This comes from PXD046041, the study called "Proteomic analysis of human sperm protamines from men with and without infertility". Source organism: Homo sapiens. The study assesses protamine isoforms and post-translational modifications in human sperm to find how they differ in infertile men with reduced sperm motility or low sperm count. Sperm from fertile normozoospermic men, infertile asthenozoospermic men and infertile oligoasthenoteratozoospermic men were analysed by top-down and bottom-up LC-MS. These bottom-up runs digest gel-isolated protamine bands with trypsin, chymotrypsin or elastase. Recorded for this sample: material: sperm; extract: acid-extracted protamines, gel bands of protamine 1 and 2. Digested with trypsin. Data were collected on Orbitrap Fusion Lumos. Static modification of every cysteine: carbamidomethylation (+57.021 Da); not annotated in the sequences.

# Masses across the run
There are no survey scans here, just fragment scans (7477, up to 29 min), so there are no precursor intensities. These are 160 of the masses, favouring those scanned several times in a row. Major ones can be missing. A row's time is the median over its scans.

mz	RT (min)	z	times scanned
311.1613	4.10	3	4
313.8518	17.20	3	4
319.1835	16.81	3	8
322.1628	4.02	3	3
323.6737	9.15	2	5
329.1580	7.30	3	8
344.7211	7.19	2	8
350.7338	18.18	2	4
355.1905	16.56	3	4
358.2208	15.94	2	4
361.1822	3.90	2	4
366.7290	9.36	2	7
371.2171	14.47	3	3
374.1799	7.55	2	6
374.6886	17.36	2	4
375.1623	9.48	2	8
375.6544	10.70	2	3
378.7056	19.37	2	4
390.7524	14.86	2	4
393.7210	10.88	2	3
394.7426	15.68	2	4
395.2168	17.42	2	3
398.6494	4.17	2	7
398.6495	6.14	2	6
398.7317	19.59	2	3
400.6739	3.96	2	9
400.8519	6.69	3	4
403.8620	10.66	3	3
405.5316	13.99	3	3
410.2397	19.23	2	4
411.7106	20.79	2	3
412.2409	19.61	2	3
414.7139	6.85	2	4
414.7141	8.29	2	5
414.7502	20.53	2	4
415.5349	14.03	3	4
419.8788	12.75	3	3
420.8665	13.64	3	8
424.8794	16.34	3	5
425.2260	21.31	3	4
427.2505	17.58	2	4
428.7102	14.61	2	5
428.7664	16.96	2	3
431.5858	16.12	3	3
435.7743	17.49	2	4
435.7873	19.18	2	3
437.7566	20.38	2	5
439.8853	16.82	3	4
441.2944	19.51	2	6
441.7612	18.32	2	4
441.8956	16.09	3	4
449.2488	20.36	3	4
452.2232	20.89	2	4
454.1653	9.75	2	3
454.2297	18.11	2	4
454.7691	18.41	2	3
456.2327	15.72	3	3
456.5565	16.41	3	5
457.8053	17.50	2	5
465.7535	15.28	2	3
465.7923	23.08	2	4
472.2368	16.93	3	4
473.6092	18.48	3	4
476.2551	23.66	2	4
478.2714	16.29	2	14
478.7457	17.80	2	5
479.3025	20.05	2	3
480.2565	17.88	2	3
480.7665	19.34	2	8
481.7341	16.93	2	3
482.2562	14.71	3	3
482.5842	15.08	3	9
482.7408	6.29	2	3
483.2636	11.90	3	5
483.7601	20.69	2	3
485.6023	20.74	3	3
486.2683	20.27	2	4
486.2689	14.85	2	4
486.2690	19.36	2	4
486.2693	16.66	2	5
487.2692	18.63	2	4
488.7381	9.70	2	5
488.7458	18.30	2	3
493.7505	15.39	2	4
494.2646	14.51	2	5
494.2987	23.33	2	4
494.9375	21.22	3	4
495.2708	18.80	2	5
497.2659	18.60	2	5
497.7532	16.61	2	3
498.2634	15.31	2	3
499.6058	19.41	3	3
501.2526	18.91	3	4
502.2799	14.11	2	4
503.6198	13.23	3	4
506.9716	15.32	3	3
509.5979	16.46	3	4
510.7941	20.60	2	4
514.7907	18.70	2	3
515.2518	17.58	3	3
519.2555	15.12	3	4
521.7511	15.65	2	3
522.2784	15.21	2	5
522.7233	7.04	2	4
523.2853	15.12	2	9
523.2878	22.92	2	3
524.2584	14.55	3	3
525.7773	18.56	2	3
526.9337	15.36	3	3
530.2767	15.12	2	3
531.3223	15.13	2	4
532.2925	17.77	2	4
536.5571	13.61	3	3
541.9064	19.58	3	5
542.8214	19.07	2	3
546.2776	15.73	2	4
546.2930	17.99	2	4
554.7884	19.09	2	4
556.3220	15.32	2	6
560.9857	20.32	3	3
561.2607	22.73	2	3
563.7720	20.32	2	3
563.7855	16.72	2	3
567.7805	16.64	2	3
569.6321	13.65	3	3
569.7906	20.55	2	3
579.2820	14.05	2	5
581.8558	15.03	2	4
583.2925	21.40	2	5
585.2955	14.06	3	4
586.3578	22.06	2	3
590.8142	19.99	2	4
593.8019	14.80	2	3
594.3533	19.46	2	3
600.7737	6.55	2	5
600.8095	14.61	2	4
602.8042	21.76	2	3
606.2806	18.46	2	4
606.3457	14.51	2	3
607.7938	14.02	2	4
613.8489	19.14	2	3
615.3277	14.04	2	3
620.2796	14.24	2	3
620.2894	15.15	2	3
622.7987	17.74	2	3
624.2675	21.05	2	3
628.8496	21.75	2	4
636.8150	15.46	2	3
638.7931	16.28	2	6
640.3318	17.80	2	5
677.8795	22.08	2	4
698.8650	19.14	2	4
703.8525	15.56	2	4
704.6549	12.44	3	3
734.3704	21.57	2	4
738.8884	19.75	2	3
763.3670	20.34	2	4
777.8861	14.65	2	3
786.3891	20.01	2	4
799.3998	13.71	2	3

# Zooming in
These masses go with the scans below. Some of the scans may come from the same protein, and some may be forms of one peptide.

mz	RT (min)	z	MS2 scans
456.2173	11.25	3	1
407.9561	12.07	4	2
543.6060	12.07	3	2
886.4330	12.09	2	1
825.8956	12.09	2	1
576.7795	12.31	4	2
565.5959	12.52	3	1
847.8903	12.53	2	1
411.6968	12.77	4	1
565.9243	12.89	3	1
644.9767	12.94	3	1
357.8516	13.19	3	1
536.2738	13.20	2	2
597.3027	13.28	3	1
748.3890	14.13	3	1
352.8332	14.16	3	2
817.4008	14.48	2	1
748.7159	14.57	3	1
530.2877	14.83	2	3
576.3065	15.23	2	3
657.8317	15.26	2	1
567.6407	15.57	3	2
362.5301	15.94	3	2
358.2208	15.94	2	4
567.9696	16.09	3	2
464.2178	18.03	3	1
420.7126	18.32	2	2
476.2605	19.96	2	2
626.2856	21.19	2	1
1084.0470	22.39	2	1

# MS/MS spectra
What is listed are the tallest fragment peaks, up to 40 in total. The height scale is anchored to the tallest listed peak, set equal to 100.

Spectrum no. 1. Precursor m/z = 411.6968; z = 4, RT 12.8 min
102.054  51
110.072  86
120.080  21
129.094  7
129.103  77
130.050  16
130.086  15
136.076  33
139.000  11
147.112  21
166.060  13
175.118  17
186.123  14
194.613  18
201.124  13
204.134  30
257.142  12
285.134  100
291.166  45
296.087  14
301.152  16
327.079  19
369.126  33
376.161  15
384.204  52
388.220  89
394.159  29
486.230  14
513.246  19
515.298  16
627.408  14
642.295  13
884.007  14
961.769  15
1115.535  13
Best candidate: FHVEEEGKGQDPSGK
Match probability: 99%
From: Phosphoglycerate kinase 2 (PGK2, P07205)
Peak annotations: 102.054 -> imm E | 110.072 -> imm H | 120.080 -> imm F | 129.103 -> y1-H2O | 130.086 -> y1-NH3 | 147.112 -> y1 | 186.123 -> y2-H2O | 194.613 -> y4^2+ | 204.134 -> y2 | 257.142 -> a2 | 285.134 -> b2 | 291.166 -> y3 | 384.204 -> b3 | 388.220 -> y4 | 513.246 -> b4 | 642.295 -> b5

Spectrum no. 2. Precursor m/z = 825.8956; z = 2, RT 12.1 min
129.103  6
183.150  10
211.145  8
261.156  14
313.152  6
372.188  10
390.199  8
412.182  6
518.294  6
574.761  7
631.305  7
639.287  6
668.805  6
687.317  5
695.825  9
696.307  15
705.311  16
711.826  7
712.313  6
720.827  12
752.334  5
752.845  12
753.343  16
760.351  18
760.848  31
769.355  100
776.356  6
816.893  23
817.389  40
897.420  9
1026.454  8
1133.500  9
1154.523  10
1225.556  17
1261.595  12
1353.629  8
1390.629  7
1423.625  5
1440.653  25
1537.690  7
Best candidate: IPSQAQEYGHKENK with a sodium ion in place of a proton (+21.982 Da) (unlocalised)
Match probability: 90%
From: Semenogelin-2 (SEMG2, Q02383)
Peak annotations: 129.103 -> y1-H2O | 183.150 -> a2 | 211.145 -> b2 | 261.156 -> y2 | 313.152 -> internal PSQ | 372.188 -> y3-H2O | 390.199 -> y3 | 518.294 -> y4 | 631.305 -> b11^2+ | 668.805 -> y11-NH3^2+ | 687.317 -> b12-NH3^2+ | 695.825 -> b12^2+ | 711.826 -> y12-H2O^2+ | 712.313 -> y12-NH3^2+ | 720.827 -> y12^2+ | 752.845 -> b13^2+ | 753.343 -> b13^2+ isotope | 760.351 -> y13-H2O^2+ | 760.848 -> y13-NH3^2+ | 769.355 -> y13^2+ | 776.356 -> b7 | 816.893 -> precursor-H2O^2+ | 817.389 -> precursor-NH3^2+ | 1026.454 -> y8 | 1133.500 -> b10 | 1154.523 -> y9 | 1225.556 -> y10 | 1261.595 -> b11 | 1353.629 -> y11 | 1390.629 -> b12 | 1423.625 -> y12-NH3 | 1440.653 -> y12 | 1537.690 -> y13

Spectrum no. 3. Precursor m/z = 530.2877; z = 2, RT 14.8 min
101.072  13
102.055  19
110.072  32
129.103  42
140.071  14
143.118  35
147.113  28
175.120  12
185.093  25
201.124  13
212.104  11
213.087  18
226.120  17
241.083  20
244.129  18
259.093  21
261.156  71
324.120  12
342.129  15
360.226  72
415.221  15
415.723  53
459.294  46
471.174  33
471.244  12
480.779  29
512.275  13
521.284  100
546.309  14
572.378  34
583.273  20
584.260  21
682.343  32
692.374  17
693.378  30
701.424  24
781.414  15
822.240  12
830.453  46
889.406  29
Best candidate: QTEELVVNK
Match probability: 99%
From: Semenogelin-2 (SEMG2, Q02383)
Peak annotations: 101.072 -> a1 | 102.055 -> imm E | 129.103 -> y1-H2O | 147.113 -> y1 | 212.104 -> b2-H2O | 213.087 -> b2-NH3 | 241.083 -> internal EE-H2O | 244.129 -> y2-NH3 | 259.093 -> internal EE | 261.156 -> y2 | 342.129 -> b3-NH3 | 360.226 -> y3 | 459.294 -> y4 | 471.174 -> b4-NH3 | 471.244 -> internal EELV | 521.284 -> precursor-H2O^2+ | 572.378 -> y5 | 583.273 -> b5-H2O | 584.260 -> b5-NH3 | 682.343 -> b6-H2O | 701.424 -> y6 | 781.414 -> b7-H2O

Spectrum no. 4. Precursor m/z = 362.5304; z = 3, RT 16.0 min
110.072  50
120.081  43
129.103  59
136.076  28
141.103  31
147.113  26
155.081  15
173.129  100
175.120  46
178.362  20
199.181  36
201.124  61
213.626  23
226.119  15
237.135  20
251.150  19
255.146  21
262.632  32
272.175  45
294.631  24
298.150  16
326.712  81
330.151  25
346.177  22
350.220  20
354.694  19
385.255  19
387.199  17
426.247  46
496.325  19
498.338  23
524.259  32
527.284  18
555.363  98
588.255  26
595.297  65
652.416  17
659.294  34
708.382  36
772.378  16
Best candidate: LSLLAHM[Oxidation]ER
Match probability: 99%
From: Spermatogenesis-associated protein 45 (SPATA45, Q537H7)
Peak annotations: 110.072 -> imm H | 173.129 -> a2 | 175.120 -> y1 | 201.124 -> b2 | 262.632 -> y4-CH4SO^2+ | 294.631 -> y4^2+ | 298.150 -> y5-CH4SO^2+ | 330.151 -> y5^2+ | 387.199 -> y3-CH4SO | 524.259 -> y4-CH4SO | 588.255 -> y4 | 595.297 -> y5-CH4SO | 659.294 -> y5 | 708.382 -> y6-CH4SO | 772.378 -> y6

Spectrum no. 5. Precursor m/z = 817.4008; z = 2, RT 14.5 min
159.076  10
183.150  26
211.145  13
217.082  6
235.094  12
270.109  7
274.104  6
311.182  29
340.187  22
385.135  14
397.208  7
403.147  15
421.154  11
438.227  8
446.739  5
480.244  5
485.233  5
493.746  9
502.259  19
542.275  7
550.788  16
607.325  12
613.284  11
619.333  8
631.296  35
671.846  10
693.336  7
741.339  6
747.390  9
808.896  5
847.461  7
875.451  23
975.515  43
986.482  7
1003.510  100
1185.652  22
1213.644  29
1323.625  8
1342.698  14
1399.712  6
Best candidate: GPRPPNQQQPIEGTD
Match probability: 99%
From: Y-box-binding protein 2 (YBX2, Q9Y2T7)
Peak annotations: 159.076 -> internal GT | 183.150 -> internal PI-CO | 211.145 -> internal PI | 217.082 -> y2-H2O | 235.094 -> y2 | 274.104 -> y3-H2O | 311.182 -> b3 | 340.187 -> internal PIE | 397.208 -> internal PIEG | 403.147 -> y4-H2O | 421.154 -> y4 | 438.227 -> b8^2+ | 493.746 -> b9-NH3^2+ | 502.259 -> b9^2+ | 542.275 -> b10-NH3^2+ | 550.788 -> b10^2+ | 607.325 -> b11^2+ | 613.284 -> y6-H2O | 619.333 -> b6 | 631.296 -> y6 | 671.846 -> b12^2+ | 693.336 -> internal PPNQQQ | 741.339 -> y7-H2O | 747.390 -> b7 | 808.896 -> precursor-NH3^2+ | 847.461 -> a8 | 875.451 -> b8 | 975.515 -> a9 | 986.482 -> b9-NH3 | 1003.510 -> b9 | 1185.652 -> a11 | 1213.644 -> b11 | 1323.625 -> y12 | 1342.698 -> b12 | 1399.712 -> b13

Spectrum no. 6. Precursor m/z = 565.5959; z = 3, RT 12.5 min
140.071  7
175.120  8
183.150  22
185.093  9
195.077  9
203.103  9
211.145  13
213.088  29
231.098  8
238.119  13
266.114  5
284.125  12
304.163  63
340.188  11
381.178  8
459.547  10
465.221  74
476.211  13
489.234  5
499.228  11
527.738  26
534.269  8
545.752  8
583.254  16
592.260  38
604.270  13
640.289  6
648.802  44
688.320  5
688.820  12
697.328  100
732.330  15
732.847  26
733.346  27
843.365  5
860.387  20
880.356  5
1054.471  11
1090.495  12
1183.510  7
Best candidate: ETAPLEGHQQQGDER
Match probability: 99%
From: Y-box-binding protein 2 (YBX2, Q9Y2T7)
Peak annotations: 175.120 -> y1 | 183.150 -> internal PL-CO | 203.103 -> a2 | 211.145 -> internal PL | 213.088 -> b2-H2O | 231.098 -> b2 | 284.125 -> b3-H2O | 304.163 -> y2 | 340.188 -> internal PLE | 381.178 -> b4-H2O | 465.221 -> y12^3+ | 476.211 -> y4 | 499.228 -> y8^2+ | 527.738 -> y9^2+ | 534.269 -> internal PLEGH | 583.254 -> y10-H2O^2+ | 592.260 -> y10^2+ | 604.270 -> y5 | 640.289 -> y11-NH3^2+ | 648.802 -> y11^2+ | 688.320 -> y12-H2O^2+ | 688.820 -> y12-NH3^2+ | 697.328 -> y12^2+ | 732.330 -> y6 | 732.847 -> y13^2+ | 733.346 -> y13^2+ isotope | 843.365 -> y7-NH3 | 860.387 -> y7 | 1054.471 -> y9 | 1183.510 -> y10

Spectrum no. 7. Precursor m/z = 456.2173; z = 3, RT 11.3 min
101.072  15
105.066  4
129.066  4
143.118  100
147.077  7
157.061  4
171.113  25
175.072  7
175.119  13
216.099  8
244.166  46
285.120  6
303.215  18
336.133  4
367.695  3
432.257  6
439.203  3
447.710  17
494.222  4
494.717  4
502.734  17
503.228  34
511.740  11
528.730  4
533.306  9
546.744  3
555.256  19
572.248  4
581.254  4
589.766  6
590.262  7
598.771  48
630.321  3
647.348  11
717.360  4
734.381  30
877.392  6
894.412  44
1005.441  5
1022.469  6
Best candidate: GLSSQCSNTEKR
Match probability: 99%
From: Semenogelin-2 (SEMG2, Q02383)
Peak annotations: 101.072 -> imm Q | 143.118 -> a2 | 147.077 -> internal SS-CO | 157.061 -> internal SS-H2O | 171.113 -> b2 | 175.072 -> internal SS | 175.119 -> y1 | 216.099 -> internal SQ | 303.215 -> y2 | 367.695 -> y6^2+ | 432.257 -> y3 | 447.710 -> y7^2+ | 502.734 -> y8-H2O^2+ | 503.228 -> y8-NH3^2+ | 511.740 -> y8^2+ | 533.306 -> y4 | 546.744 -> y9-NH3^2+ | 555.256 -> y9^2+ | 589.766 -> y10-H2O^2+ | 590.262 -> y10-NH3^2+ | 598.771 -> y10^2+ | 630.321 -> y5-NH3 | 647.348 -> y5 | 717.360 -> y6-NH3 | 734.381 -> y6 | 877.392 -> y7-NH3 | 894.412 -> y7 | 1005.441 -> y8-NH3 | 1022.469 -> y8

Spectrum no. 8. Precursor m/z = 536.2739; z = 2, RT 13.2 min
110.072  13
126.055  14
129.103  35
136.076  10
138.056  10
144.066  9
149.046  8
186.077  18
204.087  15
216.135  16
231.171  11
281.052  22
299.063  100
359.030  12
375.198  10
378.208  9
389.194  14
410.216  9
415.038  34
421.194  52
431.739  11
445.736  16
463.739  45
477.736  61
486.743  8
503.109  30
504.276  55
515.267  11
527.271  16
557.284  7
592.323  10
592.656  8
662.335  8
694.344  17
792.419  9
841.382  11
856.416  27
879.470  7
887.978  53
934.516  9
Best candidate: SKGHFHM[Oxidation]IV
Match probability: 99%
From: Semenogelin-2 (SEMG2, Q02383)
Peak annotations: 110.072 -> imm H | 216.135 -> b2 | 231.171 -> y2 | 378.208 -> y3 | 410.216 -> b4 | 421.194 -> b7^2+ | 477.736 -> b8^2+ | 504.276 -> precursor-CH4SO^2+ | 515.267 -> y4 | 527.271 -> precursor-H2O^2+ | 557.284 -> b5 | 662.335 -> y5 | 694.344 -> b6 | 792.419 -> y7-CH4SO | 841.382 -> b7 | 856.416 -> y7

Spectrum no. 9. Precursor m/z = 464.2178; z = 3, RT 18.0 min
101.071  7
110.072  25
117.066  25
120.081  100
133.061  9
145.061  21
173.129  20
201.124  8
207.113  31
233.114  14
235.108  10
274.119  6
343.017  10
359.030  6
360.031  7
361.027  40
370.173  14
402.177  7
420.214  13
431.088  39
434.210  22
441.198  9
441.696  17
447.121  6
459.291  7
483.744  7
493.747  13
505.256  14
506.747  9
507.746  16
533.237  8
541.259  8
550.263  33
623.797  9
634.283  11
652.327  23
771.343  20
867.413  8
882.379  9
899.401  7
Best candidate: GSFSIQHTYHVD
Match probability: 99%
From: Semenogelin-2 (SEMG2, Q02383)
Peak annotations: 101.071 -> imm Q | 110.072 -> imm H | 117.066 -> a2 | 120.081 -> imm F | 145.061 -> b2 | 173.129 -> internal SI-CO | 201.124 -> internal SI | 207.113 -> internal SF-CO | 233.114 -> y2 | 235.108 -> internal SF | 274.119 -> b3-H2O | 370.173 -> y3 | 402.177 -> internal HTY | 441.198 -> y7-H2O^2+ | 441.696 -> y7-NH3^2+ | 506.747 -> y8^2+ | 533.237 -> y4 | 541.259 -> y9-H2O^2+ | 550.263 -> y9^2+ | 623.797 -> y10^2+ | 634.283 -> y5 | 771.343 -> y6 | 882.379 -> y7-NH3 | 899.401 -> y7

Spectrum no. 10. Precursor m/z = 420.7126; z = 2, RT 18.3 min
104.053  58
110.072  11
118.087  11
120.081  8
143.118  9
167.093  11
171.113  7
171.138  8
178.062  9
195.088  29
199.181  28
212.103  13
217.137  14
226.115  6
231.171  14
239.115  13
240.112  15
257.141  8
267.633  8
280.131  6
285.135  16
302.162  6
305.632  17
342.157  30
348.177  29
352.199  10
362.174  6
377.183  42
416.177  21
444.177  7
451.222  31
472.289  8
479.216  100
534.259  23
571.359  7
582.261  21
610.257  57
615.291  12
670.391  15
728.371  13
Relative to scan 8, this peptide measures about 231.12 Da lighter. The peaks in common include scan 8's y2. Shifted by that mass, divided by the ion's charge: that scan's b7 to 610.257 (b5 here), b7^2+ to 305.632 (b5^2+ here), b8^2+ to 362.174 (b6^2+ here).
Best candidate: GHFHMIV
Match probability: 95%
From: Semenogelin-2 (SEMG2, Q02383)
Peak annotations: 104.053 -> imm M | 110.072 -> imm H | 118.087 -> y1 | 120.081 -> imm F | 167.093 -> a2 | 195.088 -> b2 | 231.171 -> y2 | 240.112 -> b4^2+ | 257.141 -> internal HF-CO | 285.135 -> internal HF | 305.632 -> b5^2+ | 342.157 -> b3 | 362.174 -> b6^2+ | 416.177 -> internal FHM | 451.222 -> a4 | 479.216 -> b4 | 582.261 -> a5 | 610.257 -> b5

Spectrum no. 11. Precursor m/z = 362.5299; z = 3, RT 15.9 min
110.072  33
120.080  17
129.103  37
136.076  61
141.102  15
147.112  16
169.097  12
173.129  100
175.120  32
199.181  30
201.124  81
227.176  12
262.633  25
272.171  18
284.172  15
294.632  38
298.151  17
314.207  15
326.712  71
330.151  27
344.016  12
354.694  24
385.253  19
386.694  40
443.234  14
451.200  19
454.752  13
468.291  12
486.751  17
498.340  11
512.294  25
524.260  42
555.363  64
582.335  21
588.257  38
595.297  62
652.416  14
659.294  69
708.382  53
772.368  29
The same precursor as scan 4 and at about the same time. Shared peaks include that scan's b2, y1, y4, y4^2+, y5 and y5^2+.
Best candidate: LSLLAHM[Oxidation]ER
Match probability: 99%
From: Spermatogenesis-associated protein 45 (SPATA45, Q537H7)
Peak annotations: 110.072 -> imm H | 173.129 -> a2 | 175.120 -> y1 | 199.181 -> internal LL-CO | 201.124 -> b2 | 227.176 -> internal LL | 262.633 -> y4-CH4SO^2+ | 294.632 -> y4^2+ | 298.151 -> y5-CH4SO^2+ | 314.207 -> b3 | 330.151 -> y5^2+ | 354.694 -> y6-CH4SO^2+ | 386.694 -> y6^2+ | 443.234 -> y7^2+ | 451.200 -> y3 | 454.752 -> y8-CH4SO^2+ | 486.751 -> y8^2+ | 524.260 -> y4-CH4SO | 588.257 -> y4 | 595.297 -> y5-CH4SO | 659.294 -> y5 | 708.382 -> y6-CH4SO

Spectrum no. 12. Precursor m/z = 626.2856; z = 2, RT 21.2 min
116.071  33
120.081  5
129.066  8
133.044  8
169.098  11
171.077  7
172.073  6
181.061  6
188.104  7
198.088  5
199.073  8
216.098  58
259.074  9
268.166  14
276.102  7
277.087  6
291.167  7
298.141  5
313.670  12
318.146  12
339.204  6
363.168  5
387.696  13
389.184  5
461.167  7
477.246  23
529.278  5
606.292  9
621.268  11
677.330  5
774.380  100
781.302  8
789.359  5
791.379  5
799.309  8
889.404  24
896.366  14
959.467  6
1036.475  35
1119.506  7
Best candidate: TNFDPAEWGSK
Match probability: 99%
From: Sperm surface protein Sp17 (SPA17, Q15506)
Peak annotations: 120.081 -> imm F | 169.098 -> internal PA | 188.104 -> a2 | 198.088 -> b2-H2O | 199.073 -> b2-NH3 | 216.098 -> b2 | 291.167 -> y3 | 298.141 -> internal PAE | 363.168 -> b3 | 387.696 -> y7^2+ | 461.167 -> b4-NH3 | 477.246 -> y4 | 606.292 -> y5 | 677.330 -> y6 | 774.380 -> y7 | 889.404 -> y8 | 1036.475 -> y9

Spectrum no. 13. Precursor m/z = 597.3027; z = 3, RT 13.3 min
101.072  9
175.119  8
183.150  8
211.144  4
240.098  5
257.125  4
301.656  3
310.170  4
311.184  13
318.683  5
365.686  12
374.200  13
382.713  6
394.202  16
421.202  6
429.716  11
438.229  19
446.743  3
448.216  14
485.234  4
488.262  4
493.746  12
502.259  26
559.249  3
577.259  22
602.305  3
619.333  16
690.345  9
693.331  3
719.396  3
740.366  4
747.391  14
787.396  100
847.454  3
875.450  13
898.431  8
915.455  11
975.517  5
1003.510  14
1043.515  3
Relative to scan 5, the neutral mass is about 156.10 Da heavier. The peaks in common include that scan's b3, b6, b7, b8, b8^2+, b9 and b9^2+. Moved by the same mass: that scan's y4 to 577.259 (y5 here), y6 to 787.396 (y7 here).
Best candidate: GPRPPNQQQPIEGTDR
Match probability: 99%
From: Y-box-binding protein 2 (YBX2, Q9Y2T7)
Peak annotations: 101.072 -> imm Q | 175.119 -> y1 | 183.150 -> internal PI-CO | 211.144 -> internal PI | 257.125 -> internal QQ | 301.656 -> b6-NH3^2+ | 310.170 -> b6^2+ | 311.184 -> b3 | 365.686 -> b7-NH3^2+ | 374.200 -> b7^2+ | 394.202 -> y7^2+ | 429.716 -> b8-NH3^2+ | 438.229 -> b8^2+ | 448.216 -> y4 | 488.262 -> b5-NH3 | 493.746 -> b9-NH3^2+ | 502.259 -> b9^2+ | 559.249 -> y5-H2O | 577.259 -> y5 | 602.305 -> b6-NH3 | 619.333 -> b6 | 690.345 -> y6 | 693.331 -> internal PPNQQQ | 719.396 -> a7 | 740.366 -> y13^2+ | 747.391 -> b7 | 787.396 -> y7 | 847.454 -> a8 | 875.450 -> b8 | 898.431 -> y8-NH3 | 915.455 -> y8 | 975.517 -> a9 | 1003.510 -> b9 | 1043.515 -> y9

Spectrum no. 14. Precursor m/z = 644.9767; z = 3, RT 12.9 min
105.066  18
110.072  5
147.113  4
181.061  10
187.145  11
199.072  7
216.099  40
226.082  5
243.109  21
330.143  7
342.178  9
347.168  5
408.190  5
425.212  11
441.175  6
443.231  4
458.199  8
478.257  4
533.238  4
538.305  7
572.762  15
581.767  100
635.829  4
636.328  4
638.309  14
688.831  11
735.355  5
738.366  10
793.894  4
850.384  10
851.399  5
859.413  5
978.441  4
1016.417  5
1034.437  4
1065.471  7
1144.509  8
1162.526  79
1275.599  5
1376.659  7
Best candidate: SQNQVTIPSQDQEHGHK
Match probability: 99%
From: Semenogelin-2 (SEMG2, Q02383)
Peak annotations: 110.072 -> imm H | 147.113 -> y1 | 199.072 -> b2-NH3 | 216.099 -> b2 | 243.109 -> internal QN | 330.143 -> b3 | 342.178 -> internal NQV | 441.175 -> b4-NH3 | 458.199 -> b4 | 478.257 -> y4 | 533.238 -> y9^2+ | 572.762 -> y10-H2O^2+ | 581.767 -> y10^2+ | 638.309 -> y11^2+ | 688.831 -> y12^2+ | 735.355 -> y6 | 738.366 -> y13^2+ | 850.384 -> y7 | 859.413 -> y15^2+ | 978.441 -> y8 | 1065.471 -> y9 | 1144.509 -> y10-H2O | 1162.526 -> y10 | 1275.599 -> y11 | 1376.659 -> y12

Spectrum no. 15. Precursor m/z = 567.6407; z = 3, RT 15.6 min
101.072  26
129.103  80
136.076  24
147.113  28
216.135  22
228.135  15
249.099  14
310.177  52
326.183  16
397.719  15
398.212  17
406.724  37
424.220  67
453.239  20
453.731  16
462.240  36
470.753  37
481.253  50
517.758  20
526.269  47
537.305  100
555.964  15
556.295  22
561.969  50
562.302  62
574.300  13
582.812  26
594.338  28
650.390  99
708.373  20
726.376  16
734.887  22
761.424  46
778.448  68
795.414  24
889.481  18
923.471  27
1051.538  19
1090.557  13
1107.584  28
Best candidate: SKQHLGGSQQLLNYK
Match probability: 99%
From: Semenogelin-2 (SEMG2, Q02383)
Peak annotations: 101.072 -> imm Q | 129.103 -> y1-H2O | 136.076 -> imm Y | 147.113 -> y1 | 216.135 -> b2 | 228.135 -> internal LN | 310.177 -> y2 | 326.183 -> b6^2+ | 398.212 -> b8^2+ | 424.220 -> y3 | 453.239 -> b9-H2O^2+ | 453.731 -> b9-NH3^2+ | 462.240 -> b9^2+ | 481.253 -> b4 | 517.758 -> b10-NH3^2+ | 526.269 -> b10^2+ | 537.305 -> y4 | 561.969 -> precursor-NH3^3+ | 562.302 -> precursor-NH3^3+ isotope | 574.300 -> b11-NH3^2+ | 582.812 -> b11^2+ | 594.338 -> b5 | 650.390 -> y5 | 734.887 -> y13-NH3^2+ | 761.424 -> y6-NH3 | 778.448 -> y6 | 795.414 -> b8 | 889.481 -> y7-NH3 | 923.471 -> b9 | 1051.538 -> b10 | 1090.557 -> y10-NH3 | 1107.584 -> y10

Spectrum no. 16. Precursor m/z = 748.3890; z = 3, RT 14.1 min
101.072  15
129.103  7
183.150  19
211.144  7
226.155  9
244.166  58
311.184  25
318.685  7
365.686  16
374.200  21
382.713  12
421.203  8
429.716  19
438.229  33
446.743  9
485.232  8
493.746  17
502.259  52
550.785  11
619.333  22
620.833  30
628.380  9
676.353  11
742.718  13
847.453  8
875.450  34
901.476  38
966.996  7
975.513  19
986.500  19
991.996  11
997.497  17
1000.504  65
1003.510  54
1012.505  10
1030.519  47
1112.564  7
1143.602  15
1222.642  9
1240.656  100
Compared with scan 13, the neutral mass is about 453.26 Da heavier. Recurring here: that scan's b3, b6, b7^2+, b8, b8^2+, b9 and b9^2+. Shifted by that mass: that scan's y1 to 628.380 (y5 here), y4 to 901.476 (y8 here), y5 to 1030.519 (y9 here), y6 to 1143.602 (y10 here), y7 to 1240.656 (y11 here).
Best candidate: GPRPPNQQQPIEGTDRVEPK
Match probability: 99%
From: Y-box-binding protein 2 (YBX2, Q9Y2T7)
Peak annotations: 101.072 -> imm Q | 129.103 -> y1-H2O | 183.150 -> internal PI-CO | 211.144 -> internal PI | 226.155 -> y2-H2O | 244.166 -> y2 | 311.184 -> b3 | 365.686 -> b7-NH3^2+ | 374.200 -> b7^2+ | 429.716 -> b8-NH3^2+ | 438.229 -> b8^2+ | 493.746 -> b9-NH3^2+ | 502.259 -> b9^2+ | 550.785 -> b10^2+ | 619.333 -> b6 | 620.833 -> y11^2+ | 628.380 -> y5 | 676.353 -> y12-NH3^2+ | 742.718 -> precursor-NH3^3+ | 847.453 -> a8 | 875.450 -> b8 | 901.476 -> y8 | 966.996 -> y17^2+ | 975.513 -> a9 | 991.996 -> b18-NH3^2+ | 1000.504 -> b18^2+ | 1003.510 -> b9 | 1012.505 -> y9-H2O | 1030.519 -> y9 | 1143.602 -> y10 | 1222.642 -> y11-H2O | 1240.656 -> y11

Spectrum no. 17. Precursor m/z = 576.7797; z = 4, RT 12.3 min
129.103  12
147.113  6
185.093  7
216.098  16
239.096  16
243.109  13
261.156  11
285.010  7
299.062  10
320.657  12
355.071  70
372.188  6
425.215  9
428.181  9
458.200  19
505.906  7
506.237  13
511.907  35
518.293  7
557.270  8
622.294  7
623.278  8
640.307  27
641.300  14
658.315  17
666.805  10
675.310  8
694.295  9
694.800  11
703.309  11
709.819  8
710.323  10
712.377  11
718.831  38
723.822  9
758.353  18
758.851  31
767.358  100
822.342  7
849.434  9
Against scan 14, this peptide measures about 371.18 Da heavier. Recurring here: scan 14's b2, b4 and y1. Moved by the same mass, divided by the ion's charge: that scan's y4 to 849.434 (y7 here), y9^2+ to 718.831 (y12^2+ here), y10^2+ to 767.358 (y13^2+ here).
Best candidate: SQNQVTIPSQDQEHGHKENK
Match probability: 99%
From: Semenogelin-2 (SEMG2, Q02383)
Peak annotations: 129.103 -> y1-H2O | 147.113 -> y1 | 185.093 -> internal PS | 216.098 -> b2 | 243.109 -> internal QN | 261.156 -> y2 | 372.188 -> y3-H2O | 428.181 -> internal PSQD | 458.200 -> b4 | 511.907 -> y13^3+ | 518.293 -> y4 | 557.270 -> b5 | 640.307 -> b6-H2O | 658.315 -> b6 | 666.805 -> y11-NH3^2+ | 675.310 -> y11^2+ | 709.819 -> y12-H2O^2+ | 710.323 -> y12-NH3^2+ | 712.377 -> y6 | 718.831 -> y12^2+ | 758.353 -> y13-H2O^2+ | 758.851 -> y13-NH3^2+ | 767.358 -> y13^2+ | 849.434 -> y7

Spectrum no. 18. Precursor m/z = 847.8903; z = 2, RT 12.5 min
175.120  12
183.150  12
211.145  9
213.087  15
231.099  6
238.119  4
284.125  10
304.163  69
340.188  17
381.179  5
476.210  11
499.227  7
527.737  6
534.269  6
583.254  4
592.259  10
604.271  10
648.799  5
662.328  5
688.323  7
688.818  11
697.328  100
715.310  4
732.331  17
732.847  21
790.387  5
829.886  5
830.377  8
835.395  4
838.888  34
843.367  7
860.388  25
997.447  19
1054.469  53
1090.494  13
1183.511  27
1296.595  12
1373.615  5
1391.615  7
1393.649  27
The same neutral mass as scan 6, at another charge and at about the same time. Shared peaks include that scan's y8^2+, y9, y9^2+, y10, y10^2+, y11^2+, y12^2+ and y13^2+.
Best candidate: ETAPLEGHQQQGDER
Match probability: 99%
From: Y-box-binding protein 2 (YBX2, Q9Y2T7)
Peak annotations: 175.120 -> y1 | 183.150 -> internal PL-CO | 211.145 -> internal PL | 213.087 -> b2-H2O | 231.099 -> b2 | 284.125 -> b3-H2O | 304.163 -> y2 | 340.188 -> internal PLE | 381.179 -> b4-H2O | 476.210 -> y4 | 499.227 -> y8^2+ | 527.737 -> y9^2+ | 534.269 -> internal PLEGH | 583.254 -> y10-H2O^2+ | 592.259 -> y10^2+ | 604.271 -> y5 | 648.799 -> y11^2+ | 662.328 -> internal PLEGHQ | 688.323 -> y12-H2O^2+ | 688.818 -> y12-NH3^2+ | 697.328 -> y12^2+ | 732.331 -> y6 | 732.847 -> y13^2+ | 835.395 -> b8 | 838.888 -> precursor-H2O^2+ | 843.367 -> y7-NH3 | 860.388 -> y7 | 997.447 -> y8 | 1054.469 -> y9 | 1183.511 -> y10 | 1296.595 -> y11 | 1373.615 -> b13-H2O | 1391.615 -> b13 | 1393.649 -> y12

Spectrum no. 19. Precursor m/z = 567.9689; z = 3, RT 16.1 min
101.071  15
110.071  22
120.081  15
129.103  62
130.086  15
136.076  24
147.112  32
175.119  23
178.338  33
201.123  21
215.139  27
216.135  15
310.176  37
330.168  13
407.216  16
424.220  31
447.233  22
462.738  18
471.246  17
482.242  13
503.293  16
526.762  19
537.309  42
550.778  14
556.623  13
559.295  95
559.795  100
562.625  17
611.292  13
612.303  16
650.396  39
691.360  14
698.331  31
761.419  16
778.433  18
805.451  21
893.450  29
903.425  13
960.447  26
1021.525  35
Compared with scan 15, this peptide measures about 0.98 Da heavier. The peaks in common include scan 15's b2, y1, y2, y3, y4, y5 and y6. Shifted by that mass, divided by the ion's charge: scan 15's b4 to 482.242, b9^2+ to 462.738, b10^2+ to 526.762.
Best candidate: SKQ[Deamidated]HLGGSQQLLNYK
Match probability: 90%
Other contenders: SKQHLGGSQ[Deamidated]QLLNYK (5%)
From: Semenogelin-2 (SEMG2, Q02383)
Peak annotations for the leading candidate: 101.071 -> imm Q | 110.071 -> imm H | 129.103 -> y1-H2O | 130.086 -> y1-NH3 | 136.076 -> imm Y | 147.112 -> y1 | 216.135 -> b2 | 310.176 -> y2 | 424.220 -> y3 | 462.738 -> b9^2+ | 482.242 -> b4 | 526.762 -> b10^2+ | 537.309 -> y4 | 650.396 -> y5 | 691.360 -> b7-H2O | 761.419 -> y6-NH3 | 778.433 -> y6

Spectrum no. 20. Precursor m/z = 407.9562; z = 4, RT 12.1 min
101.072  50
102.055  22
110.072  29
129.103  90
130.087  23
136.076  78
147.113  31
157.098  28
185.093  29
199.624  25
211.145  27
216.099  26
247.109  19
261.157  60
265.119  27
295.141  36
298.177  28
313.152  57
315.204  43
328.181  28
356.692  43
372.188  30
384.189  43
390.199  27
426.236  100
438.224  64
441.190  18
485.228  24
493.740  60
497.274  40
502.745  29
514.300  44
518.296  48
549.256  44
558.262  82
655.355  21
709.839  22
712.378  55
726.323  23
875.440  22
Compared with scan 2, the neutral mass is about 21.98 Da lighter. Shared peaks include scan 2's b2, y2, y3 and y4. Moved by the same mass, divided by the ion's charge: scan 2's y12^2+ to 709.839.
Best candidate: IPSQAQEYGHKENK
Match probability: 98%
From: Semenogelin-2 (SEMG2, Q02383)
Peak annotations: 101.072 -> imm Q | 102.055 -> imm E | 110.072 -> imm H | 129.103 -> y1-H2O | 130.087 -> y1-NH3 | 136.076 -> imm Y | 147.113 -> y1 | 157.098 -> internal PS-CO | 185.093 -> internal PS | 211.145 -> b2 | 216.099 -> internal SQ | 261.157 -> y2 | 295.141 -> internal PSQ-H2O | 298.177 -> b3 | 313.152 -> internal PSQ | 328.181 -> y5^2+ | 356.692 -> y6^2+ | 372.188 -> y3-H2O | 384.189 -> internal PSQA | 390.199 -> y3 | 426.236 -> b4 | 438.224 -> y7^2+ | 493.740 -> y8-H2O^2+ | 497.274 -> b5 | 502.745 -> y8^2+ | 518.296 -> y4 | 558.262 -> y9-NH3^2+ | 655.355 -> y5 | 709.839 -> y12^2+ | 712.378 -> y6 | 875.440 -> y7

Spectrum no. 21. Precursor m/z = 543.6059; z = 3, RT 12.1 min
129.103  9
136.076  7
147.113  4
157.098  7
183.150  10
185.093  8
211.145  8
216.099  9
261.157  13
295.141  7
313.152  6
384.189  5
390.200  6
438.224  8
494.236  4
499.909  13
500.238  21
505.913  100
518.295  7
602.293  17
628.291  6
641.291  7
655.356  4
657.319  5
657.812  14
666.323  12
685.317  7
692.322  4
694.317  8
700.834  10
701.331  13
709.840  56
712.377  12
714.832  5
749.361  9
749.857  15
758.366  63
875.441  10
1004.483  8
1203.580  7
Same neutral mass as scan 20, at another charge and at about the same time. The peaks in common include scan 20's y2, y3, y4, y5, y6, y7, y7^2+ and y12^2+.
Best candidate: IPSQAQEYGHKENK
Match probability: 99%
From: Semenogelin-2 (SEMG2, Q02383)
Peak annotations: 129.103 -> y1-H2O | 136.076 -> imm Y | 147.113 -> y1 | 157.098 -> internal PS-CO | 183.150 -> a2 | 185.093 -> internal PS | 211.145 -> b2 | 216.099 -> internal SQ | 261.157 -> y2 | 295.141 -> internal PSQ-H2O | 313.152 -> internal PSQ | 384.189 -> internal PSQA | 390.200 -> y3 | 438.224 -> y7^2+ | 494.236 -> y8-NH3^2+ | 505.913 -> y13^3+ | 518.295 -> y4 | 602.293 -> y10^2+ | 641.291 -> internal PSQAQE | 655.356 -> y5 | 657.319 -> y11-H2O^2+ | 657.812 -> y11-NH3^2+ | 666.323 -> y11^2+ | 700.834 -> y12-H2O^2+ | 701.331 -> y12-NH3^2+ | 709.840 -> y12^2+ | 712.377 -> y6 | 749.361 -> y13-H2O^2+ | 749.857 -> y13-NH3^2+ | 758.366 -> y13^2+ | 875.441 -> y7 | 1004.483 -> y8 | 1203.580 -> y10

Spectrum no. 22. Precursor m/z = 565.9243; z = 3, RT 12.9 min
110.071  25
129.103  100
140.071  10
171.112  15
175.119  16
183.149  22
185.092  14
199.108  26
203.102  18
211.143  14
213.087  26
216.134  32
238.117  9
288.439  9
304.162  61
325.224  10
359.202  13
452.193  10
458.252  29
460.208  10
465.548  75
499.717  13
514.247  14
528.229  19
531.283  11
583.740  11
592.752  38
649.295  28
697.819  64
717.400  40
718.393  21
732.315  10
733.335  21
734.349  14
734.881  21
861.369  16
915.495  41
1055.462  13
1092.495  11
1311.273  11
Compared with scan 18, this peptide measures about 0.99 Da heavier. Shared peaks include that scan's y1 and y2. Moved by the same mass, divided by the ion's charge: that scan's y7 to 861.369, y8^2+ to 499.717, y9 to 1055.462, y9^2+ to 528.229, y10^2+ to 592.752.
Best candidate: ETAPLEGHQ[Deamidated]QQGDER
Match probability: 85%
Other contenders: ETAPLEGHQQ[Deamidated]QGDER (10%)
From: Y-box-binding protein 2 (YBX2, Q9Y2T7)
Peak annotations for the leading candidate: 110.071 -> imm H | 175.119 -> y1 | 183.149 -> internal PL-CO | 203.102 -> a2 | 211.143 -> internal PL | 213.087 -> b2-H2O | 304.162 -> y2 | 452.193 -> internal GHQ[Deamidated]Q | 465.548 -> y12^3+ | 499.717 -> y8^2+ | 528.229 -> y9^2+ | 583.740 -> y10-H2O^2+ | 592.752 -> y10^2+ | 649.295 -> y11^2+ | 697.819 -> y12^2+ | 733.335 -> y13^2+ | 861.369 -> y7 | 1055.462 -> y9 | 1092.495 -> b10

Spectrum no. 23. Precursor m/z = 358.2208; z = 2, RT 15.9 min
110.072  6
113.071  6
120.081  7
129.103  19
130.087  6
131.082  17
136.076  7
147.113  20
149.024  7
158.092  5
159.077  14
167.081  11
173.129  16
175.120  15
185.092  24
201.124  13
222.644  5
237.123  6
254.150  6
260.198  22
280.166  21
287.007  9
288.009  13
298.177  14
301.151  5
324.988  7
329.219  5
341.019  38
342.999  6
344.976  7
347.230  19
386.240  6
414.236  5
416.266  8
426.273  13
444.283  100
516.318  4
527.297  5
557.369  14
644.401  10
Best candidate: ASIPSIK
Match probability: 95%
From: Phosphoglycerate kinase 2 (PGK2, P07205)
Peak annotations: 129.103 -> y1-H2O | 130.087 -> y1-NH3 | 131.082 -> a2 | 147.113 -> y1 | 159.077 -> b2 | 167.081 -> internal PS-H2O | 173.129 -> internal SI-CO | 185.092 -> internal PS | 201.124 -> internal SI | 222.644 -> y4^2+ | 254.150 -> b3-H2O | 260.198 -> y2 | 280.166 -> internal SIP-H2O | 298.177 -> internal SIP | 329.219 -> y3-H2O | 347.230 -> y3 | 426.273 -> y4-H2O | 444.283 -> y4 | 557.369 -> y5 | 644.401 -> y6

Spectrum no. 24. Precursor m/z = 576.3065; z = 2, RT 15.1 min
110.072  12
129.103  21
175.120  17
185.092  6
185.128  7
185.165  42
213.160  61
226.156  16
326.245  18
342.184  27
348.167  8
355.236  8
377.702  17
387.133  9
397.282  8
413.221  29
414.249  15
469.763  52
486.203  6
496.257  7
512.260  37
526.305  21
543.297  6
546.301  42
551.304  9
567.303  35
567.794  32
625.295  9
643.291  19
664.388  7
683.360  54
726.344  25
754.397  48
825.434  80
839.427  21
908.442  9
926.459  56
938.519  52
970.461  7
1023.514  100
Best candidate: KPSLTESSFR
Match probability: 99%
From: Protein SPATA31F1 (SPATA31F1, Q6ZU69)
Peak annotations: 175.120 -> y1 | 226.156 -> b2 | 496.257 -> y4 | 512.260 -> y9^2+ | 567.303 -> precursor-H2O^2+ | 567.794 -> precursor-NH3^2+ | 625.295 -> y5 | 726.344 -> y6 | 839.427 -> y7 | 908.442 -> y8-H2O | 926.459 -> y8 | 1023.514 -> y9

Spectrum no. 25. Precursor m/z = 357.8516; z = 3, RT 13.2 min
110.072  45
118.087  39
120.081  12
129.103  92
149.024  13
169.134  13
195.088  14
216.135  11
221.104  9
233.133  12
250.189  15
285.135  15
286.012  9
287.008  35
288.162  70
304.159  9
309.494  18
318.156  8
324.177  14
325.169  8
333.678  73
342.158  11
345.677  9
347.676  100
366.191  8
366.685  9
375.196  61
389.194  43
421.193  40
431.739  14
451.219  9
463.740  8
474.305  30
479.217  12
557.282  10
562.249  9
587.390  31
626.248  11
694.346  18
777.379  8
The same neutral mass as scan 8, in a different charge state and at about the same time. Recurring here: scan 8's b2, b5, b6 and b7^2+.
Best candidate: SKGHFHM[Oxidation]IV
Match probability: 98%
From: Semenogelin-2 (SEMG2, Q02383)
Peak annotations: 110.072 -> imm H | 118.087 -> y1 | 120.081 -> imm F | 216.135 -> b2 | 342.158 -> internal GHF | 347.676 -> b6^2+ | 421.193 -> b7^2+ | 479.217 -> internal GHFH | 557.282 -> b5 | 694.346 -> b6 | 777.379 -> b7-CH4SO

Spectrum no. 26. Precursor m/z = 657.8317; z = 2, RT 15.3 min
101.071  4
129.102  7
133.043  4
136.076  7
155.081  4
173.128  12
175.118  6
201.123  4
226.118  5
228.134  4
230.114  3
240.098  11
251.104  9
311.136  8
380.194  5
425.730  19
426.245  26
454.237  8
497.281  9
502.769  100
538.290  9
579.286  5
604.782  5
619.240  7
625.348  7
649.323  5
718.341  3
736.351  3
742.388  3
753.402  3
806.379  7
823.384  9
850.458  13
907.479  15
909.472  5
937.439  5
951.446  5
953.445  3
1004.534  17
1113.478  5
Best candidate: [Gln->pyro-Glu]-QQAPGPQQAPGPR
Match probability: 99%
From: Y-box-binding protein 2 (YBX2, Q9Y2T7)
Peak annotations: 101.071 -> imm Q | 155.081 -> internal PG | 175.118 -> y1 | 226.118 -> internal PQ | 240.098 -> b2 | 311.136 -> b3 | 380.194 -> internal PGPQ | 425.730 -> y8^2+ | 426.245 -> y4 | 454.237 -> y9^2+ | 497.281 -> y5 | 502.769 -> y10^2+ | 538.290 -> y11^2+ | 579.286 -> internal PGPQQA | 625.348 -> y6 | 649.323 -> precursor-NH3^2+ | 753.402 -> y7 | 850.458 -> y8 | 907.479 -> y9 | 1004.534 -> y10

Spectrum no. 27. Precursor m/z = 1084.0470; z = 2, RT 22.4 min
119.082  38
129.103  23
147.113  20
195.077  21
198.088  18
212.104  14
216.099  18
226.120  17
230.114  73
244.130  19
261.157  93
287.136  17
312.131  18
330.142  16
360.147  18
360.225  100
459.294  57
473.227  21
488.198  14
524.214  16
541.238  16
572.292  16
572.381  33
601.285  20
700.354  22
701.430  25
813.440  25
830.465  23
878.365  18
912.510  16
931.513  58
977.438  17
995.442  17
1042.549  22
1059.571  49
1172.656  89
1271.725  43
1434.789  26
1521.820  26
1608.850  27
Compared with scan 3, this peptide measures about 1107.52 Da heavier. The peaks in common include that scan's y1, y2, y3, y4 and y5.
Best candidate: TQGGSQSSYVLQTEELVVNK
Match probability: 99%
From: Semenogelin-2 (SEMG2, Q02383)
Peak annotations: 129.103 -> y1-H2O | 147.113 -> y1 | 198.088 -> internal SQ-H2O | 212.104 -> b2-H2O | 216.099 -> internal SQ | 230.114 -> b2 | 244.130 -> y2-NH3 | 261.157 -> y2 | 287.136 -> b3 | 330.142 -> internal QGGS | 360.225 -> y3 | 459.294 -> y4 | 473.227 -> internal TEEL | 488.198 -> internal QTEE | 541.238 -> b6-H2O | 572.381 -> y5 | 813.440 -> y7-NH3 | 830.465 -> y7 | 878.365 -> b9-H2O | 931.513 -> y8 | 977.438 -> b10-H2O | 995.442 -> b10 | 1042.549 -> y9-NH3 | 1059.571 -> y9 | 1172.656 -> y10 | 1271.725 -> y11 | 1434.789 -> y12 | 1521.820 -> y13 | 1608.850 -> y14

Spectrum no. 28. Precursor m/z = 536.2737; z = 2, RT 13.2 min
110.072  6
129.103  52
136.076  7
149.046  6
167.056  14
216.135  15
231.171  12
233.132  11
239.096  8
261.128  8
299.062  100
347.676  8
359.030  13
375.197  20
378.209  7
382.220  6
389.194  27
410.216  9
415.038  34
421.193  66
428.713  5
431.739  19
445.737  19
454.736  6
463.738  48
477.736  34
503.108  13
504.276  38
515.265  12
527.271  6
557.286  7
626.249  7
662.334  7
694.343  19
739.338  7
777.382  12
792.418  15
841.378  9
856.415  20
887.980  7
The same neutral mass as scan 25, in a different charge state and at about the same time. The peaks in common include that scan's b2, b5, b6, b6^2+ and b7^2+.
Best candidate: SKGHFHM[Oxidation]IV
Match probability: 99%
From: Semenogelin-2 (SEMG2, Q02383)
Peak annotations: 110.072 -> imm H | 216.135 -> b2 | 231.171 -> y2 | 347.676 -> b6^2+ | 378.209 -> y3 | 382.220 -> a4 | 410.216 -> b4 | 421.193 -> b7^2+ | 428.713 -> y7^2+ | 477.736 -> b8^2+ | 504.276 -> precursor-CH4SO^2+ | 515.265 -> y4 | 527.271 -> precursor-H2O^2+ | 557.286 -> b5 | 662.334 -> y5 | 694.343 -> b6 | 777.382 -> b7-CH4SO | 792.418 -> y7-CH4SO | 841.378 -> b7 | 856.415 -> y7

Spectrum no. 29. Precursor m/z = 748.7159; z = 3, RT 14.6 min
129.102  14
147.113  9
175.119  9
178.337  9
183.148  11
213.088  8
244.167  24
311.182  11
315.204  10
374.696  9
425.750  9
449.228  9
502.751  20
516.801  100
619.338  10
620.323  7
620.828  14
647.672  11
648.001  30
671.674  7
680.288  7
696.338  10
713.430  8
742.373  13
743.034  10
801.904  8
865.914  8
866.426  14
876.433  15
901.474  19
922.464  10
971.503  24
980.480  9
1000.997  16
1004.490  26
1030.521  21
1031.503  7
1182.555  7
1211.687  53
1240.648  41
Best candidate: GPRPPN[Deamidated]QQQPIEGTDRVEPK
Match probability: 45%
Other contenders: GPRPPNQ[Deamidated]QQPIEGTDRVEPK (30%); GPRPPNQQ[Deamidated]QPIEGTDRVEPK (15%)
From: Y-box-binding protein 2 (YBX2, Q9Y2T7)
Peak annotations for the leading candidate: 129.102 -> y1-H2O | 147.113 -> y1 | 244.167 -> y2 | 311.182 -> b3 | 374.696 -> b7^2+ | 502.751 -> b9^2+ | 620.323 -> b6 | 620.828 -> y11^2+ | 742.373 -> b14-H2O^2+ | 743.034 -> precursor-NH3^3+ | 876.433 -> b8 | 901.474 -> y8 | 1000.997 -> b18^2+ | 1004.490 -> b9 | 1030.521 -> y9 | 1240.648 -> y11

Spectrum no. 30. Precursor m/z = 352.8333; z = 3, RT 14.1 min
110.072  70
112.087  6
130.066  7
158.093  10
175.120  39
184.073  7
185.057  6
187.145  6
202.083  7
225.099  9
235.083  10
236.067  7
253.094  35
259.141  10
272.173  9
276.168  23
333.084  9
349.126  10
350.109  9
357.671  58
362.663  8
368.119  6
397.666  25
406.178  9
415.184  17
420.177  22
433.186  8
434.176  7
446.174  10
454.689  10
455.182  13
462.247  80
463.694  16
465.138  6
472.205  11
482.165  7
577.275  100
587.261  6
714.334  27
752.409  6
Best candidate: INDHDWTR
Match probability: 99%
From: Semenogelin-2 (SEMG2, Q02383)
Peak annotations: 110.072 -> imm H | 112.087 -> imm R-NH3 | 158.093 -> y1-NH3 | 175.120 -> y1 | 225.099 -> internal DH-CO | 253.094 -> internal DH | 259.141 -> y2-NH3 | 276.168 -> y2 | 357.671 -> y5^2+ | 368.119 -> internal DHD | 406.178 -> y6-H2O^2+ | 415.184 -> y6^2+ | 462.247 -> y3 | 463.694 -> y7-NH3^2+ | 472.205 -> y7^2+ | 482.165 -> internal NDHD | 577.275 -> y4 | 714.334 -> y5

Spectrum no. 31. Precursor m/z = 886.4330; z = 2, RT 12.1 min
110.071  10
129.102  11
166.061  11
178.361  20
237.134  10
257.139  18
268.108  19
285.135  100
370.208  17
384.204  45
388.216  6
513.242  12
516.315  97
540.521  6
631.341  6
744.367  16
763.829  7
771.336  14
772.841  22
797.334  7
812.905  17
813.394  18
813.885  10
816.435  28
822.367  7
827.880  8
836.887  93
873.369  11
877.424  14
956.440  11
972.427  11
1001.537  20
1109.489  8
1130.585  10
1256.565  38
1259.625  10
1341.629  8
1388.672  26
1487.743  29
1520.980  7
Against scan 1, this peptide measures about 128.09 Da heavier. Shared peaks include that scan's b2, b3 and b4. Shifted by that mass: that scan's y4 to 516.315 (y5 here).
Best candidate: FHVEEEGKGQDPSGKK
Match probability: 99%
From: Phosphoglycerate kinase 2 (PGK2, P07205)
Peak annotations: 110.071 -> imm H | 129.102 -> y1-H2O | 237.134 -> internal HV | 257.139 -> a2 | 285.135 -> b2 | 370.208 -> internal PSGK | 384.204 -> b3 | 513.242 -> b4 | 516.315 -> y5 | 631.341 -> y6 | 744.367 -> y14^2+ | 771.336 -> b6 | 812.905 -> y15^2+ | 813.394 -> b15^2+ | 816.435 -> y8 | 877.424 -> precursor-H2O^2+ | 956.440 -> b8 | 1001.537 -> y10 | 1130.585 -> y11 | 1256.565 -> b11 | 1259.625 -> y12 | 1388.672 -> y13 | 1487.743 -> y14

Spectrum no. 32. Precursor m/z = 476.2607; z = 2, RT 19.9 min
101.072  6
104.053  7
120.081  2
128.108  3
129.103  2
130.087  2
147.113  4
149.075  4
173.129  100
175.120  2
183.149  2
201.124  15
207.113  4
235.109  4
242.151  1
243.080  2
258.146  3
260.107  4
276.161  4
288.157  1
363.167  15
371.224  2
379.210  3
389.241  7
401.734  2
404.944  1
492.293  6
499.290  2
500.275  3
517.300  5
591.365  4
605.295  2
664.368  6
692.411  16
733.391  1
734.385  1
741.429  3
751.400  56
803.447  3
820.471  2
Best candidate: SISFQIEK
Match probability: 99%
From: Semenogelin-2 (SEMG2, Q02383)
Peak annotations: 101.072 -> imm Q | 120.081 -> imm F | 129.103 -> y1-H2O | 130.087 -> y1-NH3 | 147.113 -> y1 | 173.129 -> a2 | 201.124 -> b2 | 207.113 -> internal SF-CO | 235.109 -> internal SF | 242.151 -> internal QI | 258.146 -> y2-H2O | 288.157 -> b3 | 363.167 -> internal SFQ | 389.241 -> y3 | 499.290 -> y4-H2O | 500.275 -> y4-NH3 | 517.300 -> y4 | 664.368 -> y5 | 733.391 -> y6-H2O | 751.400 -> y6

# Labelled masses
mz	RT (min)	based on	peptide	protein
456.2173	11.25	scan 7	GLSSQCSNTEKR	SEMG2
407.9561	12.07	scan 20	IPSQAQEYGHKENK	SEMG2
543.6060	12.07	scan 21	IPSQAQEYGHKENK	SEMG2
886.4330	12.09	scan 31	FHVEEEGKGQDPSGKK	PGK2
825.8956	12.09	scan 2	IPSQAQEYGHKENK with a sodium ion in place of a proton (+21.982 Da) (unlocalised)	SEMG2
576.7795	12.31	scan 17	SQNQVTIPSQDQEHGHKENK	SEMG2
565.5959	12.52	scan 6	ETAPLEGHQQQGDER	YBX2
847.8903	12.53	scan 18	ETAPLEGHQQQGDER	YBX2
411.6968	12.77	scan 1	FHVEEEGKGQDPSGK	PGK2
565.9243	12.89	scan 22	ETAPLEGHQ[Deamidated]QQGDER (site uncertain)	YBX2
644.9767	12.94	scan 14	SQNQVTIPSQDQEHGHK	SEMG2
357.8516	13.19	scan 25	SKGHFHM[Oxidation]IV	SEMG2
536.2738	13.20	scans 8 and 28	SKGHFHM[Oxidation]IV	SEMG2
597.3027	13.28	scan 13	GPRPPNQQQPIEGTDR	YBX2
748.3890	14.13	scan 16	GPRPPNQQQPIEGTDRVEPK	YBX2
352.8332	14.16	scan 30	INDHDWTR	SEMG2
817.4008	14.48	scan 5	GPRPPNQQQPIEGTD	YBX2
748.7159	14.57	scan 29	GPRPPN[Deamidated]QQQPIEGTDRVEPK (site uncertain)	YBX2
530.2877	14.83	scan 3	QTEELVVNK	SEMG2
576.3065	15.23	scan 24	KPSLTESSFR	SPATA31F1
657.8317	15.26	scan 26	[Gln->pyro-Glu]-QQAPGPQQAPGPR	YBX2
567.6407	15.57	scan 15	SKQHLGGSQQLLNYK	SEMG2
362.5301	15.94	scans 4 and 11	LSLLAHM[Oxidation]ER	SPATA45
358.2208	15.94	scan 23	ASIPSIK	PGK2
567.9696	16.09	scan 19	SKQ[Deamidated]HLGGSQQLLNYK (site uncertain)	SEMG2
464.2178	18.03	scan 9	GSFSIQHTYHVD	SEMG2
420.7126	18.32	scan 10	GHFHMIV	SEMG2
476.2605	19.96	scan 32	SISFQIEK	SEMG2
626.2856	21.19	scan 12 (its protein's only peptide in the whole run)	TNFDPAEWGSK	SPA17 (rests on one peptide)
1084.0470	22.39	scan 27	TQGGSQSSYVLQTEELVVNK	SEMG2

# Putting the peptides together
- Scans 1, 23 and 31: 3 peptides of Phosphoglycerate kinase 2 (PGK2, P07205). These scans cover residues 42-48 and 124-139 of its 417 residues.
- Scans 2, 3, 7, 8, 9, 10, 14, 15, 17, 19, 20, 21, 25, 27, 28, 30 and 32: 12 peptides of Semenogelin-2 (SEMG2, Q02383). These scans cover residues 61-80, 96-110, 119-127, 154-165, 186-205, 392-405, 446-465 and 493-500 of its 582 residues.
- Scans 5, 6, 13, 16, 18, 22, 26 and 29: 5 peptides of Y-box-binding protein 2 (YBX2, Q9Y2T7). These scans cover residues 237-271 and 330-342 of its 364 residues.